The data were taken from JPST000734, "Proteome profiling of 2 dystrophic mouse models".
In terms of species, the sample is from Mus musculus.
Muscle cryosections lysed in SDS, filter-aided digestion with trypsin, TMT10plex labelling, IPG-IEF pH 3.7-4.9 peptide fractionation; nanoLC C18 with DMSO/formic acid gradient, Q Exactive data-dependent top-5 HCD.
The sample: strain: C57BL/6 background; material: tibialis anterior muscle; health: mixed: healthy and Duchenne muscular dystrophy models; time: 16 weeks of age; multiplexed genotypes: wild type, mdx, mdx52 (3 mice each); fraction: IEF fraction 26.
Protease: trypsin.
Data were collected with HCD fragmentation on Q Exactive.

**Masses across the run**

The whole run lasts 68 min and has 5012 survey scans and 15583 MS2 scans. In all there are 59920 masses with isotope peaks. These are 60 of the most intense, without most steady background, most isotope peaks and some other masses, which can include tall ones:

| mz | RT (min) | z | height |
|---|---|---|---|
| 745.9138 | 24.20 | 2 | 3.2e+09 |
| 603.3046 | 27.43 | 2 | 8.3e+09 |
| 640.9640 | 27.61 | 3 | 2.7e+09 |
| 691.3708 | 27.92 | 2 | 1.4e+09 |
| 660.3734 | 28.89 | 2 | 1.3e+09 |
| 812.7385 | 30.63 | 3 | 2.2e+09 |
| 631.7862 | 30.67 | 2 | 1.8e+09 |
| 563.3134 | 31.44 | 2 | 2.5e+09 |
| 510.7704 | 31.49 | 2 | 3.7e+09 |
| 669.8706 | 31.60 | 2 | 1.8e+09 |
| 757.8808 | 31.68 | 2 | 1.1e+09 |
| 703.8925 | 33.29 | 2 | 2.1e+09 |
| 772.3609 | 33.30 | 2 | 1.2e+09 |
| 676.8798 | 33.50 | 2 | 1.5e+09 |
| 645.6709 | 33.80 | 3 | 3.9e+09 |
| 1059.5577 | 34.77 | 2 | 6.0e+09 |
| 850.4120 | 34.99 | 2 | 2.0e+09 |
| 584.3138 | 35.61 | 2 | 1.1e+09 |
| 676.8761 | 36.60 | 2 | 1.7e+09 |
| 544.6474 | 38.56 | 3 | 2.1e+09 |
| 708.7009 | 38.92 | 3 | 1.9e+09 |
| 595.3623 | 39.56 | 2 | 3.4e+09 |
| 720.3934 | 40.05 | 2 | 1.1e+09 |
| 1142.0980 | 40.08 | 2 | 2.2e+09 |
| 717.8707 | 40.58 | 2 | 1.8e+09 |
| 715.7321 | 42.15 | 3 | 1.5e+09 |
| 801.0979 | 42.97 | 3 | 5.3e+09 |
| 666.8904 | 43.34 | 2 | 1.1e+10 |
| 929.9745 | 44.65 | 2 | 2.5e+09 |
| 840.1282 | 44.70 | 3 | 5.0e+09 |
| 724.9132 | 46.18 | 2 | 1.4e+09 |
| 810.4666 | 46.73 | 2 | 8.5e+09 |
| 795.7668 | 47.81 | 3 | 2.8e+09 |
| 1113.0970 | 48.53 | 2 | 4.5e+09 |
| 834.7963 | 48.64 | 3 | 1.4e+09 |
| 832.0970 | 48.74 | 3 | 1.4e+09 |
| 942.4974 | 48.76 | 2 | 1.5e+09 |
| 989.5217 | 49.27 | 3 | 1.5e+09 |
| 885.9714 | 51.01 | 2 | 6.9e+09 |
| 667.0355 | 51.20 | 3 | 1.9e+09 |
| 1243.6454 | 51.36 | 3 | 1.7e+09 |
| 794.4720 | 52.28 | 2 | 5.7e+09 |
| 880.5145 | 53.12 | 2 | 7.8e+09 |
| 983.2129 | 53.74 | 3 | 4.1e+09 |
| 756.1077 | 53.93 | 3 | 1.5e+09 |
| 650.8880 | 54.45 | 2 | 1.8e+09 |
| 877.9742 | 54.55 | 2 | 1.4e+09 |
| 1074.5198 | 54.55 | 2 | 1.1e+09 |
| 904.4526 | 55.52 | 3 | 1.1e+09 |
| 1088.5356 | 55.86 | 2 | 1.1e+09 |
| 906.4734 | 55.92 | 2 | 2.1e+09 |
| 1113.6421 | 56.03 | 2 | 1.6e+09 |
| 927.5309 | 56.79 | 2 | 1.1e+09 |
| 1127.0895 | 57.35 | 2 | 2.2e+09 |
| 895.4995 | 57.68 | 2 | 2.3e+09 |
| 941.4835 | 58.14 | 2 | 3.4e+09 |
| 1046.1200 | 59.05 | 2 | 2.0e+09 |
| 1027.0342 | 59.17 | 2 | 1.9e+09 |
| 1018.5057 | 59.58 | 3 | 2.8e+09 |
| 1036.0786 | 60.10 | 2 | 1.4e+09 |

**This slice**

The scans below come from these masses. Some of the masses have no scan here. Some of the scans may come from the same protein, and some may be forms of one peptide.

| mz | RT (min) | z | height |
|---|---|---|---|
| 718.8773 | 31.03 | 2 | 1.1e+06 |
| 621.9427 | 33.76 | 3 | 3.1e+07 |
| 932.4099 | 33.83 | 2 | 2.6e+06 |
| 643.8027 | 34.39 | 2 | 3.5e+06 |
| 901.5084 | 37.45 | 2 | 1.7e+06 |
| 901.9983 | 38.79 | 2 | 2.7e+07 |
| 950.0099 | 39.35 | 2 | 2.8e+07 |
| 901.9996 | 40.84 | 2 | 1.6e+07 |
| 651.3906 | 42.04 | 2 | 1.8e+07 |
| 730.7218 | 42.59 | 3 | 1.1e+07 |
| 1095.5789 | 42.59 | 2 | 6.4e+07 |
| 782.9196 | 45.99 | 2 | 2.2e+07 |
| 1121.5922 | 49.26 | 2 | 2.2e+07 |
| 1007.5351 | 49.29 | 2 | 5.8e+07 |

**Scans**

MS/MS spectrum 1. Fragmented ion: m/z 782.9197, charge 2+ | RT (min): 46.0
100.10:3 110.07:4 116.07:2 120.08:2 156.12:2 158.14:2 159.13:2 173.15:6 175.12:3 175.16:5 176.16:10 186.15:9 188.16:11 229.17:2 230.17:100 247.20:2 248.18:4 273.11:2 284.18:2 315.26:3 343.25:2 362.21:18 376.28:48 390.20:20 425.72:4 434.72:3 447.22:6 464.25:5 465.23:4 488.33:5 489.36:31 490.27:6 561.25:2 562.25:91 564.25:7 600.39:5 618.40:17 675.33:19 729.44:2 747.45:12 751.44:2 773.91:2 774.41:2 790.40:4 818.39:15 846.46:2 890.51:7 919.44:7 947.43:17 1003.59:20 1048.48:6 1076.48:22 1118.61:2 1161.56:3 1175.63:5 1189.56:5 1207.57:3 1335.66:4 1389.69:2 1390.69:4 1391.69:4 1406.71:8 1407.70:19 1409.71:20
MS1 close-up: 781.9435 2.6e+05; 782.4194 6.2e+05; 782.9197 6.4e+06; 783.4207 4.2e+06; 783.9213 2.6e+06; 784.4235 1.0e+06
Interpreted peaks:
230.17,tag ion
273.11,internal E[+14.0157]E
362.21,a1
376.28,y1
390.20,b1
447.22,b2
489.36,y2
562.25,b3
600.39,y3-H2O
618.40,y3
675.33,b4
729.44,y4-H2O
747.45,y4
773.91,p-H2O^2+
774.41,p-NH3^2+
790.40,a5
818.39,b5
890.51,y5
919.44,a6
947.43,b6
1003.59,y6
1048.48,a7
1076.48,b7
1118.61,y7
1161.56,a8
1175.63,y8
1189.56,b8
Peptide call: [+229.1629]-C[+57.0215]GDLE[+14.0157]EELK[+229.1629]
Probability correct: 90%
From: Tropomyosin beta chain (Tpm2, P58774) (or a close relative)

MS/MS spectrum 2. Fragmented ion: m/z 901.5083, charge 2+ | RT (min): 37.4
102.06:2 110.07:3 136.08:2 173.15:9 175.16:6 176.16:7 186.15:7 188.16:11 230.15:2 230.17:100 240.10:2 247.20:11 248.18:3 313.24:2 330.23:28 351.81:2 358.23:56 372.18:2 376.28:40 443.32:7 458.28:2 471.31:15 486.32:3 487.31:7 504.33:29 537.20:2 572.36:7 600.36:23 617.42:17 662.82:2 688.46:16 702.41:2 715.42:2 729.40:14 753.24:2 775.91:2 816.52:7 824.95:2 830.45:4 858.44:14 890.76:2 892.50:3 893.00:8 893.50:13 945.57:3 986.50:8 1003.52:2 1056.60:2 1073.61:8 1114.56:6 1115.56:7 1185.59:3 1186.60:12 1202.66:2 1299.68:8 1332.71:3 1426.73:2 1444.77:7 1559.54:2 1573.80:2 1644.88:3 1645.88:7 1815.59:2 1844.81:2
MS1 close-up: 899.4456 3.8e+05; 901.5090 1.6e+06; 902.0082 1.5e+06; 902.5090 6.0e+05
Interpreted peaks:
102.06,imm(E)
230.17,tag ion
330.23,a1
358.23,b1
372.18,internal LEE
376.28,y1
443.32,a2
471.31,b2
486.32,y2-H2O
487.31,y2-NH3
504.33,y2
572.36,a3
600.36,b3
617.42,y3
688.46,y4
729.40,b4
816.52,y5
830.45,a5
858.44,b5
892.50,p-H2O^2+
893.00,p-NH3^2+
893.50,p-NH3^2+ 13C
986.50,b6
1056.60,y7-NH3
1073.61,y7
1114.56,b7
1115.56,b7 13C
1185.59,b8
1202.66,y8
1426.73,b10
Peptide call: [+229.1629]-QLEEEQQALQK[+229.1629]
Probability correct: 99%
From: Tropomyosin beta chain (Tpm2, P58774)

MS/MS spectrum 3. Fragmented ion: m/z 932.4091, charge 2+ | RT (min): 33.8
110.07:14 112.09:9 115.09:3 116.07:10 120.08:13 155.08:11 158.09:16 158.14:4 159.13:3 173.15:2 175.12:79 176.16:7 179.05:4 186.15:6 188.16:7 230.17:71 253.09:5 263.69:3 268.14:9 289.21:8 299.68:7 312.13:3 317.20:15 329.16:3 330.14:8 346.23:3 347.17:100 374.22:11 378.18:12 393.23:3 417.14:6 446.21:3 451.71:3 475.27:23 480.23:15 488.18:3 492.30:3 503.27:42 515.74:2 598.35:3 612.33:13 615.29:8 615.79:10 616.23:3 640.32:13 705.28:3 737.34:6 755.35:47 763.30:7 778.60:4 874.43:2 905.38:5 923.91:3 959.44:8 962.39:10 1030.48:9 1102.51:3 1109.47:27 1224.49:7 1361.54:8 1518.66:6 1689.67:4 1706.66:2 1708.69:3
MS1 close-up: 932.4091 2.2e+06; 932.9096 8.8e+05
Interpreted peaks:
110.07,imm(H)
112.09,imm(R-NH3)
120.08,imm(F)
158.09,y1-NH3
175.12,y1
230.17,tag ion
253.09,internal HD
289.21,a1
317.20,b1
329.16,y3-H2O
330.14,y3-NH3
346.23,a2
347.17,y3
374.22,b2
417.14,internal FDGD[-18.0106]
475.27,a3
503.27,b3
515.74,b8^2+
612.33,a4
615.79,b10-H2O^2+
616.23,y6
640.32,b4
737.34,b5-H2O
755.35,b5
763.30,y7
905.38,y9
959.44,b7
962.39,y10
1030.48,b8
1109.47,y11
1224.49,y12
1361.54,y13
Peptide call: [+229.1629]-SGEHDFGAAFDGD[-18.0106]GDR
Probability correct: 45%
Other possibilities: [+229.1629]-SGEHDFGAAFD[-18.0106]GDGDR, 45%
The peaks do not settle the modification site.
From: Phosphoglucomutase-1 (Pgm1, Q9D0F9)

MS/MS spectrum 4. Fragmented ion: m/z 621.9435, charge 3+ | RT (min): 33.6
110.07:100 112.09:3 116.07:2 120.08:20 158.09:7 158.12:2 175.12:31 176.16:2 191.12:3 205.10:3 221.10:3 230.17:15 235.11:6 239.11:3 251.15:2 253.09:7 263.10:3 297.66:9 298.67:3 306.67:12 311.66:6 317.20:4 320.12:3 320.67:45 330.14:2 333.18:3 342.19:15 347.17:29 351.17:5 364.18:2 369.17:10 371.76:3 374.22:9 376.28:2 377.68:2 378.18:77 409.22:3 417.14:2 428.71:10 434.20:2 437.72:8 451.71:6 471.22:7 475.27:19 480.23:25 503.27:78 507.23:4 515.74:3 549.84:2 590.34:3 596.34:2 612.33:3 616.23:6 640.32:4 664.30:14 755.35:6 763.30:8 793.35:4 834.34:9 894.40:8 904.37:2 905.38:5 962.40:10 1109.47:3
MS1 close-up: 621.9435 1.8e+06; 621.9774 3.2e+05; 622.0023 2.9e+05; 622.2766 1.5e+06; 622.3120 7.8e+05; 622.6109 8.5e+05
Interpreted peaks:
110.07,imm(H)
112.09,imm(R-NH3)
120.08,imm(F)
158.09,y1-NH3
175.12,y1
205.10,internal FG
230.17,tag ion
235.11,internal DF-CO
253.09,internal HD
263.10,internal DF
311.66,b4-H2O^2+
317.20,b1
320.12,internal DFG
320.67,b4^2+
330.14,y3-NH3
347.17,y3
369.17,b5-H2O^2+
374.22,b2
378.18,b5^2+
417.14,internal FDGD[-18.0106]
451.71,b6^2+
471.22,b7-H2O^2+
475.27,a3
480.23,b7^2+
503.27,b3
515.74,b8^2+
612.33,a4
616.23,y6
640.32,b4
755.35,b5
763.30,y7
834.34,y8
905.38,y9
962.40,y10
1109.47,y11
Peptide call: [+229.1629]-SGEHDFGAAFDGD[-18.0106]GDR
Probability correct: 45%
Other possibilities: [+229.1629]-SGEHDFGAAFD[-18.0106]GDGDR, 40%
The peaks do not settle the modification site.
From: Phosphoglucomutase-1 (Pgm1, Q9D0F9)

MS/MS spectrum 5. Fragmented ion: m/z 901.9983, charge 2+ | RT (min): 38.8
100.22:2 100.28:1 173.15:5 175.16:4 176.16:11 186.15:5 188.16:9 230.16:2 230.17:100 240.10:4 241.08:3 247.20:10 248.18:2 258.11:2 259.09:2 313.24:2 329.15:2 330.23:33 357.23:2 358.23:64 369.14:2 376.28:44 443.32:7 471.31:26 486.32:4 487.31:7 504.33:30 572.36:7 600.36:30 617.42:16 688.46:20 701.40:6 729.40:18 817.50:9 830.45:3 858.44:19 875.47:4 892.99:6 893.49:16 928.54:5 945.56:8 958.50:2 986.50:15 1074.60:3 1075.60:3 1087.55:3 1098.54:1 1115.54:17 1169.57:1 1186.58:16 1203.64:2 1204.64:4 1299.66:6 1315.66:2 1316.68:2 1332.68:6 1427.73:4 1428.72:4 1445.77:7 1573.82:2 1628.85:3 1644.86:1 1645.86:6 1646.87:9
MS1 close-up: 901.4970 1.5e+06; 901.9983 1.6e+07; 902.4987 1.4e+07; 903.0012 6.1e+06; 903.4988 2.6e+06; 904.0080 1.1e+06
Compared with scan 2, the neutral mass is about 0.98 Da heavier. Shared peaks include that scan's b3, b4, b5, b6, y1, y2, y3 and y4. Shifted by that mass: that scan's b7 to 1115.54, b8 to 1186.58, b10 to 1427.73, y5 to 817.50, y7 to 1074.60.
Interpreted peaks:
230.17,tag ion
240.10,internal EQ-H2O
241.08,internal EE-H2O
258.11,internal EQ
259.09,internal EE
329.15,internal QQ[+0.9840]A
330.23,a1
358.23,b1
376.28,y1
443.32,a2
471.31,b2
486.32,y2-H2O
487.31,y2-NH3
504.33,y2
572.36,a3
600.36,b3
617.42,y3
688.46,y4
701.40,a4
729.40,b4
817.50,y5
830.45,a5
858.44,b5
892.99,p-H2O^2+
893.49,p-NH3^2+
928.54,y6-NH3
945.56,y6
958.50,a6
986.50,b6
1074.60,y7
1075.60,y7 13C
1087.55,a7
1115.54,b7
1186.58,b8
1203.64,y8
1299.66,b9
1315.66,y9-NH3
1332.68,y9
1427.73,b10
1445.77,y10
Peptide call: [+229.1629]-QLEEEQQ[+0.9840]ALQK[+229.1629]
Probability correct: 99%
From: Tropomyosin beta chain (Tpm2, P58774)

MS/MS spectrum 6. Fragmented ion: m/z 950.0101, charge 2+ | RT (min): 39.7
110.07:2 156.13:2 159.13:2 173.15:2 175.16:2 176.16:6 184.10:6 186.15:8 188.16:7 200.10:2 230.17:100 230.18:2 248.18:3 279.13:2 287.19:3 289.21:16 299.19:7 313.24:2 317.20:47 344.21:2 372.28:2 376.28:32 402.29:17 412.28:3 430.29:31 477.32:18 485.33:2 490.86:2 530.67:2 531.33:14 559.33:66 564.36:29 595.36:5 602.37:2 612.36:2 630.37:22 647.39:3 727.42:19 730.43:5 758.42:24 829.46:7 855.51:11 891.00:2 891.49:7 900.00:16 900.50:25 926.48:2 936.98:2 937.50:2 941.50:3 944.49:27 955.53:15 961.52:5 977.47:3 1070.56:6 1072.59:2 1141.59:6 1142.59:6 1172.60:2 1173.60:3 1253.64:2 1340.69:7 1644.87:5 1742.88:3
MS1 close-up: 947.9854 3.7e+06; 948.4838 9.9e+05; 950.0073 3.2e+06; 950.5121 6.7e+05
Interpreted peaks:
200.10,internal AQ
230.17,tag ion
289.21,a1
317.20,b1
376.28,y1
402.29,a2
412.28,b2-H2O
430.29,b2
477.32,y2
531.33,a3
559.33,b3
564.36,y3
602.37,a4
612.36,b4-H2O
630.37,b4
727.42,y4
730.43,a5
758.42,b5
829.46,b6
926.48,b7-H2O
941.50,p-NH3^2+
944.49,b7
955.53,y5
1070.56,y6
1141.59,y7
1142.59,y7 13C
1172.60,b8
1173.60,b8 13C
1340.69,y9
Peptide call: [+229.1629]-SLEAQADK[+100.0160]YSTK[+229.1629]
Probability correct: 90%
From: Tropomyosin beta chain (Tpm2, P58774)

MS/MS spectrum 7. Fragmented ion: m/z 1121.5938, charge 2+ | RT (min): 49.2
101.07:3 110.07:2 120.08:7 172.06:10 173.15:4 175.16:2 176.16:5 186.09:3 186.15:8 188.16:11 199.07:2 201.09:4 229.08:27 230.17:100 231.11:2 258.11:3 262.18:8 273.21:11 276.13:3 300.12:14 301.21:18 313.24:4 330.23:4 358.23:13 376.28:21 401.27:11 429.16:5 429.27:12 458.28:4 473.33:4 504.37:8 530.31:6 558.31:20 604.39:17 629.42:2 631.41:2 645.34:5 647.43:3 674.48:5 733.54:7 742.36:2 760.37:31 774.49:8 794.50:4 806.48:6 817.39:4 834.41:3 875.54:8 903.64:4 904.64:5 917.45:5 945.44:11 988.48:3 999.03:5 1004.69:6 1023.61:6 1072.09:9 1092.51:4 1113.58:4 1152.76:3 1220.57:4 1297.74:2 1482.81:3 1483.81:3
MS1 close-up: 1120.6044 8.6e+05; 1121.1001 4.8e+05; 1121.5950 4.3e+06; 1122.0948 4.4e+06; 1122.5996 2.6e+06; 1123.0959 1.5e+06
Interpreted peaks:
101.07,imm(Q)
120.08,imm(F)
186.09,internal GQ
201.09,internal AE
230.17,tag ion
258.11,internal GAE
273.21,a1
276.13,internal QF
301.21,b1
330.23,a2
358.23,b2
376.28,y1
401.27,a3
429.27,b3
530.31,a4
558.31,b4
604.39,y2
645.34,b5
742.36,b6-H2O
760.37,b6
774.49,y4
817.39,b7
875.54,y5
917.45,a8
945.44,b8
1092.51,b9
1220.57,b10
1297.74,y8
1482.81,y10
1483.81,y10 13C
Peptide call: [+229.1629]-AGAESDGQFQFTGIK[+100.0160]K[+229.1629]
Probability correct: 90%
From: ATP synthase F(0) complex subunit k, mitochondrial (Atp5mk, Q78IK2)

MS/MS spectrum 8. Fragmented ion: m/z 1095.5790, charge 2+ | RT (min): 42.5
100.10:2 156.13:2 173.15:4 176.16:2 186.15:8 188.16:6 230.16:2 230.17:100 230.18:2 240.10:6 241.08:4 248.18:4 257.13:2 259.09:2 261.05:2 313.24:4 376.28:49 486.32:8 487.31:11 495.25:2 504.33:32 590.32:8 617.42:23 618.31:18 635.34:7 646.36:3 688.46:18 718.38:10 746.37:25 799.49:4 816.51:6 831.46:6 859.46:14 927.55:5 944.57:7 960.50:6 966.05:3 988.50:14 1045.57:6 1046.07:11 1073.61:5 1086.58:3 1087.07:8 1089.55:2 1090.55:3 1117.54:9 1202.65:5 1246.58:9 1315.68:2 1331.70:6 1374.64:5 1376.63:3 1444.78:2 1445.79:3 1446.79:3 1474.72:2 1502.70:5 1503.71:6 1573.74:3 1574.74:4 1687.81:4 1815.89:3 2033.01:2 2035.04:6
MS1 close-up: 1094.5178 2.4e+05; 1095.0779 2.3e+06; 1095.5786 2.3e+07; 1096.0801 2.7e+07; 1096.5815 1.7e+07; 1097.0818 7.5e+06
Compared with scan 2, the neutral mass is about 388.14 Da heavier. Recurring here: scan 2's y1, y2, y3, y4, y5, y7 and y8. Moved by the same mass: that scan's b1 to 746.37 (b3 here), b2 to 859.46 (b4 here), b3 to 988.50 (b5 here), b4 to 1117.54 (b6 here), b5 to 1246.58 (b7 here).
Interpreted peaks:
230.17,tag ion
241.08,internal EE-H2O
257.13,internal QQ
259.09,internal EE
376.28,y1
486.32,y2-H2O
487.31,y2-NH3
504.33,y2
590.32,a2
617.42,y3
618.31,b2
688.46,y4
718.38,a3
746.37,b3
799.49,y5-NH3
816.51,y5
831.46,a4
859.46,b4
927.55,y6-NH3
944.57,y6
960.50,a5
988.50,b5
1073.61,y7
1086.58,p-H2O^2+
1087.07,p-NH3^2+
1089.55,a6
1117.54,b6
1202.65,y8
1246.58,b7
1331.70,y9
1374.64,b8
1444.78,y10
1445.79,y10 13C
1446.79,y10 13C2
1502.70,b9
1503.71,b9 13C
1573.74,b10
1574.74,b10 13C
Peptide call: [+229.1629]-C[+57.0215]K[+100.0160]QLEEEQQALQK[+229.1629]
Probability correct: 90%
From: Tropomyosin beta chain (Tpm2, P58774)

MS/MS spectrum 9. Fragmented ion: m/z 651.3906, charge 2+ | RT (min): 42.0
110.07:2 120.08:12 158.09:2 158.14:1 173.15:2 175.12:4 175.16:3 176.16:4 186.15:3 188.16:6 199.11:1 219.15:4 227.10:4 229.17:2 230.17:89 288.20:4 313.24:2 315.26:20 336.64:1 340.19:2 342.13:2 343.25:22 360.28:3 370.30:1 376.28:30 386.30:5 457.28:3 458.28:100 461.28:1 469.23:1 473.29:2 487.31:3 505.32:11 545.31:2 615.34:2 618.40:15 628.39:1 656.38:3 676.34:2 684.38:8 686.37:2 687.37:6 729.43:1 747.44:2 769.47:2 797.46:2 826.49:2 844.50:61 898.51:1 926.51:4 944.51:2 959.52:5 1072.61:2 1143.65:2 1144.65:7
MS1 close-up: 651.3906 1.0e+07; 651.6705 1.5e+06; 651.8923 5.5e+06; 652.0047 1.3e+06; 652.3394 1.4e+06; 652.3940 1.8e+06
Interpreted peaks:
199.11,internal PE-CO
227.10,internal PE
230.17,tag ion
315.26,a1
340.19,internal PEL
342.13,internal DPE
343.25,b1
376.28,y1
458.28,b2
469.23,internal PELE
487.31,y2-H2O
505.32,y2
618.40,y3
656.38,a4
684.38,b4
729.43,y4-H2O
747.44,y4
769.47,a5
797.46,b5
826.49,y5-H2O
844.50,y5
898.51,a6
926.51,b6
959.52,y6
Peptide call: [+229.1629]-IDPELEK[+229.1629]
Probability correct: 85%
Other possibilities: [+229.1629]-LDPELEK[+229.1629], 15%
I/L variants: identical fragment masses.
From: Cytochrome c oxidase assembly protein COX16 homolog, mitochondrial (S2bpcox16, E9PVN6) (or a close relative)

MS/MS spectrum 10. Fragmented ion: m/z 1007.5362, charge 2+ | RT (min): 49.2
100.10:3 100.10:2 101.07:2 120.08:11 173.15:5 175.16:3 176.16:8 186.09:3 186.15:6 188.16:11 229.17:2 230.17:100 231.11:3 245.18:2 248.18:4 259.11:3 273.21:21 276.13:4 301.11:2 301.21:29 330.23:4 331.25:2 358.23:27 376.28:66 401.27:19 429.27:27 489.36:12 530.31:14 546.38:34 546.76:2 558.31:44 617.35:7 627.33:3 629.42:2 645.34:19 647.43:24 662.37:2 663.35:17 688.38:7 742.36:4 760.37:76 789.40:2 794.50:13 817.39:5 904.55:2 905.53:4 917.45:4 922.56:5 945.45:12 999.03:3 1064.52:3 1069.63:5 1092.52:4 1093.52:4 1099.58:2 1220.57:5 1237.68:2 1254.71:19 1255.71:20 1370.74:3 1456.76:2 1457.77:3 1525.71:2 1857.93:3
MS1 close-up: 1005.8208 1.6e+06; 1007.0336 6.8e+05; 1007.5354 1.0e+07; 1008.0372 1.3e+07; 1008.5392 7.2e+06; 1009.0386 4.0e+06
Relative to scan 7, the neutral mass is about 228.12 Da lighter. The peaks in common include scan 7's b4, b5, b6, b7, b8, b9, b10 and y1. Moved by the same mass: that scan's y4 to 546.38 (y3 here), y5 to 647.43 (y4 here), y8 to 1069.63 (y7 here), y10 to 1254.71 (y9 here).
Interpreted peaks:
101.07,imm(Q)
120.08,imm(F)
186.09,internal GQ
230.17,tag ion
273.21,a1
276.13,internal QF
301.11,internal DGQ
301.21,b1
330.23,a2
358.23,b2
376.28,y1
401.27,a3
429.27,b3
489.36,y2
530.31,a4
546.38,y3
558.31,b4
617.35,a5
627.33,b5-H2O
629.42,y4-H2O
645.34,b5
647.43,y4
742.36,b6-H2O
760.37,b6
789.40,a7
794.50,y5
817.39,b7
904.55,y6-H2O
905.53,y6-NH3
917.45,a8
922.56,y6
945.45,b8
999.03,p-NH3^2+
1064.52,a9
1069.63,y7
1092.52,b9
1093.52,b9 13C
1220.57,b10
1237.68,y9-NH3
1254.71,y9
1255.71,y9 13C
1456.76,y11
1457.77,y11 13C
1525.71,b13
Peptide call: [+229.1629]-AGAESDGQFQFTGIK[+229.1629]
Probability correct: 99%
From: ATP synthase F(0) complex subunit k, mitochondrial (Atp5mk, Q78IK2)

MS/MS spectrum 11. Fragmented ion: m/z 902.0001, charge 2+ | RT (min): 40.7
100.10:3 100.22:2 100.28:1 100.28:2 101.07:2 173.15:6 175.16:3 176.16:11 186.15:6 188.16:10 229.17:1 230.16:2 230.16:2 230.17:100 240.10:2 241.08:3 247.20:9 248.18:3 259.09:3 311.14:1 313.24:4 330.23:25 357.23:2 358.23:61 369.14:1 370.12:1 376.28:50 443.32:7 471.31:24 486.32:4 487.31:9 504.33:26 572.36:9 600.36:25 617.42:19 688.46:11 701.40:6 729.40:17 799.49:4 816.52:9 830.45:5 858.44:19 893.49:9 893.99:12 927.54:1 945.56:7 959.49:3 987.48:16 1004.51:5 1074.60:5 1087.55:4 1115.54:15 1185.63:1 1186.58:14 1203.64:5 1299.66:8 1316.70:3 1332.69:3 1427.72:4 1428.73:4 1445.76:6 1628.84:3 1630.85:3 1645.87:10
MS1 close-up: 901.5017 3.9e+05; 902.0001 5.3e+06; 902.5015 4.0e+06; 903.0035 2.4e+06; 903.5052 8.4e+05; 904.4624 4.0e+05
Same precursor as scan 5, but 2 min later. A modification may sit on another residue here, which would move the fragments between the two sites. Recurring here: scan 5's y2, y3, y4, y6, y7, y8, y9 and y10.
Interpreted peaks:
101.07,imm(Q)
230.17,tag ion
241.08,internal EE-H2O
259.09,internal EE
330.23,a1
358.23,b1
376.28,y1
443.32,a2
471.31,b2
486.32,y2-H2O
487.31,y2-NH3
504.33,y2
572.36,a3
600.36,b3
617.42,y3
688.46,y4
701.40,a4
729.40,b4
799.49,y5-NH3
816.52,y5
830.45,a5
858.44,b5
893.49,p-NH3^2+
893.99,p-NH3^2+ 13C
945.56,y6
959.49,a6
987.48,b6
1074.60,y7
1087.55,a7
1115.54,b7
1185.63,y8-H2O
1186.58,b8
1203.64,y8
1299.66,b9
1332.69,y9
1427.72,b10
1428.73,y10-NH3
1445.76,y10
Peptide call: [+229.1629]-QLEEEQ[+0.9840]QALQK[+229.1629]
Probability correct: 99%
From: Tropomyosin beta chain (Tpm2, P58774)

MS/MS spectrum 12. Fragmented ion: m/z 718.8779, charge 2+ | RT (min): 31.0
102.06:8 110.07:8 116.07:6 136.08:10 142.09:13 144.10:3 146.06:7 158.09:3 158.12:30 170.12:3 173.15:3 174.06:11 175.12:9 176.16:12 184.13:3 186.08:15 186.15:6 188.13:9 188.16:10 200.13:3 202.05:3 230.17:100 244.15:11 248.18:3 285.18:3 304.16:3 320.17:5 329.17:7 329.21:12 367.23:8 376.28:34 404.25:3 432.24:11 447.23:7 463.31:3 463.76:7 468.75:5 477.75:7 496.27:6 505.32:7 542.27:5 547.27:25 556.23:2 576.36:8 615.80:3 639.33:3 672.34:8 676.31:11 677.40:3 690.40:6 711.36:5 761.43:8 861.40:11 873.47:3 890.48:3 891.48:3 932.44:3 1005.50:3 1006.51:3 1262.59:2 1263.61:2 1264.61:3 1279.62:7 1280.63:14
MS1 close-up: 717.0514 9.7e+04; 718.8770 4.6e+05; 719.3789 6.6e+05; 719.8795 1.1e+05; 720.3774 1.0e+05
Interpreted peaks:
102.06,imm(E)
230.17,tag ion
376.28,y1
404.25,a1
432.24,b1
505.32,y2
547.27,b2
576.36,y3
676.31,b3
690.40,y4
761.43,y5
861.40,b5
890.48,y6
891.48,y6 13C
932.44,b6
1005.50,y7
1006.51,y7 13C
Peptide call: [+229.1629]-W[+15.9949]DEANAEK[+229.1629]
Probability correct: 90%
From: Oxysterol-binding protein 1 (Osbp, Q3B7Z2)

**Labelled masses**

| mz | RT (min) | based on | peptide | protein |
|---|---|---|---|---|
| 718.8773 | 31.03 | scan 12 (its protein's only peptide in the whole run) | [+229.1629]-W[+15.9949]DEANAEK[+229.1629] | Osbp (rests on one peptide) |
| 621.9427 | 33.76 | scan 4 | [+229.1629]-SGEHDFGAAFDGD[-18.0106]GDR (site uncertain) | Pgm1 |
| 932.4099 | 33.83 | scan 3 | [+229.1629]-SGEHDFGAAFDGD[-18.0106]GDR (site uncertain) | Pgm1 |
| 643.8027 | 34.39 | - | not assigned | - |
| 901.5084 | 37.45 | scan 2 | [+229.1629]-QLEEEQQALQK[+229.1629] | Tpm2 |
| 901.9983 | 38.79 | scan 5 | [+229.1629]-QLEEEQQ[+0.9840]ALQK[+229.1629] | Tpm2 |
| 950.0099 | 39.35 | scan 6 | [+229.1629]-SLEAQADK[+100.0160]YSTK[+229.1629] | Tpm2 |
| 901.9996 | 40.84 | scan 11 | [+229.1629]-QLEEEQ[+0.9840]QALQK[+229.1629] | Tpm2 |
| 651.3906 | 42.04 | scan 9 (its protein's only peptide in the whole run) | [+229.1629]-IDPELEK[+229.1629] | S2bpcox16 (or a close relative) (rests on one peptide) |
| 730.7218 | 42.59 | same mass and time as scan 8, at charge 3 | [+229.1629]-C[+57.0215]K[+100.0160]QLEEEQQALQK[+229.1629] | Tpm2 |
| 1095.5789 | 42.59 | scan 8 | [+229.1629]-C[+57.0215]K[+100.0160]QLEEEQQALQK[+229.1629] | Tpm2 |
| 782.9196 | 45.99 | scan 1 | [+229.1629]-C[+57.0215]GDLE[+14.0157]EELK[+229.1629] | Tpm2 (or a close relative) |
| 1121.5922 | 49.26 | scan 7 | [+229.1629]-AGAESDGQFQFTGIK[+100.0160]K[+229.1629] | Atp5mk |
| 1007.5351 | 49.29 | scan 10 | [+229.1629]-AGAESDGQFQFTGIK[+229.1629] | Atp5mk |

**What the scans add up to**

- Scans 1, 2, 5, 6, 8 and 11: 4 peptides of Tropomyosin beta chain (Tpm2, P58774). These scans cover residues 36-48, 190-198 and 206-217 of its 284 residues. 1 of the peptides could also come from a close relative.
- Scans 7 and 10: 2 peptides of ATP synthase F(0) complex subunit k, mitochondrial (Atp5mk, Q78IK2). These scans cover residues 2-17 of its 58 residues.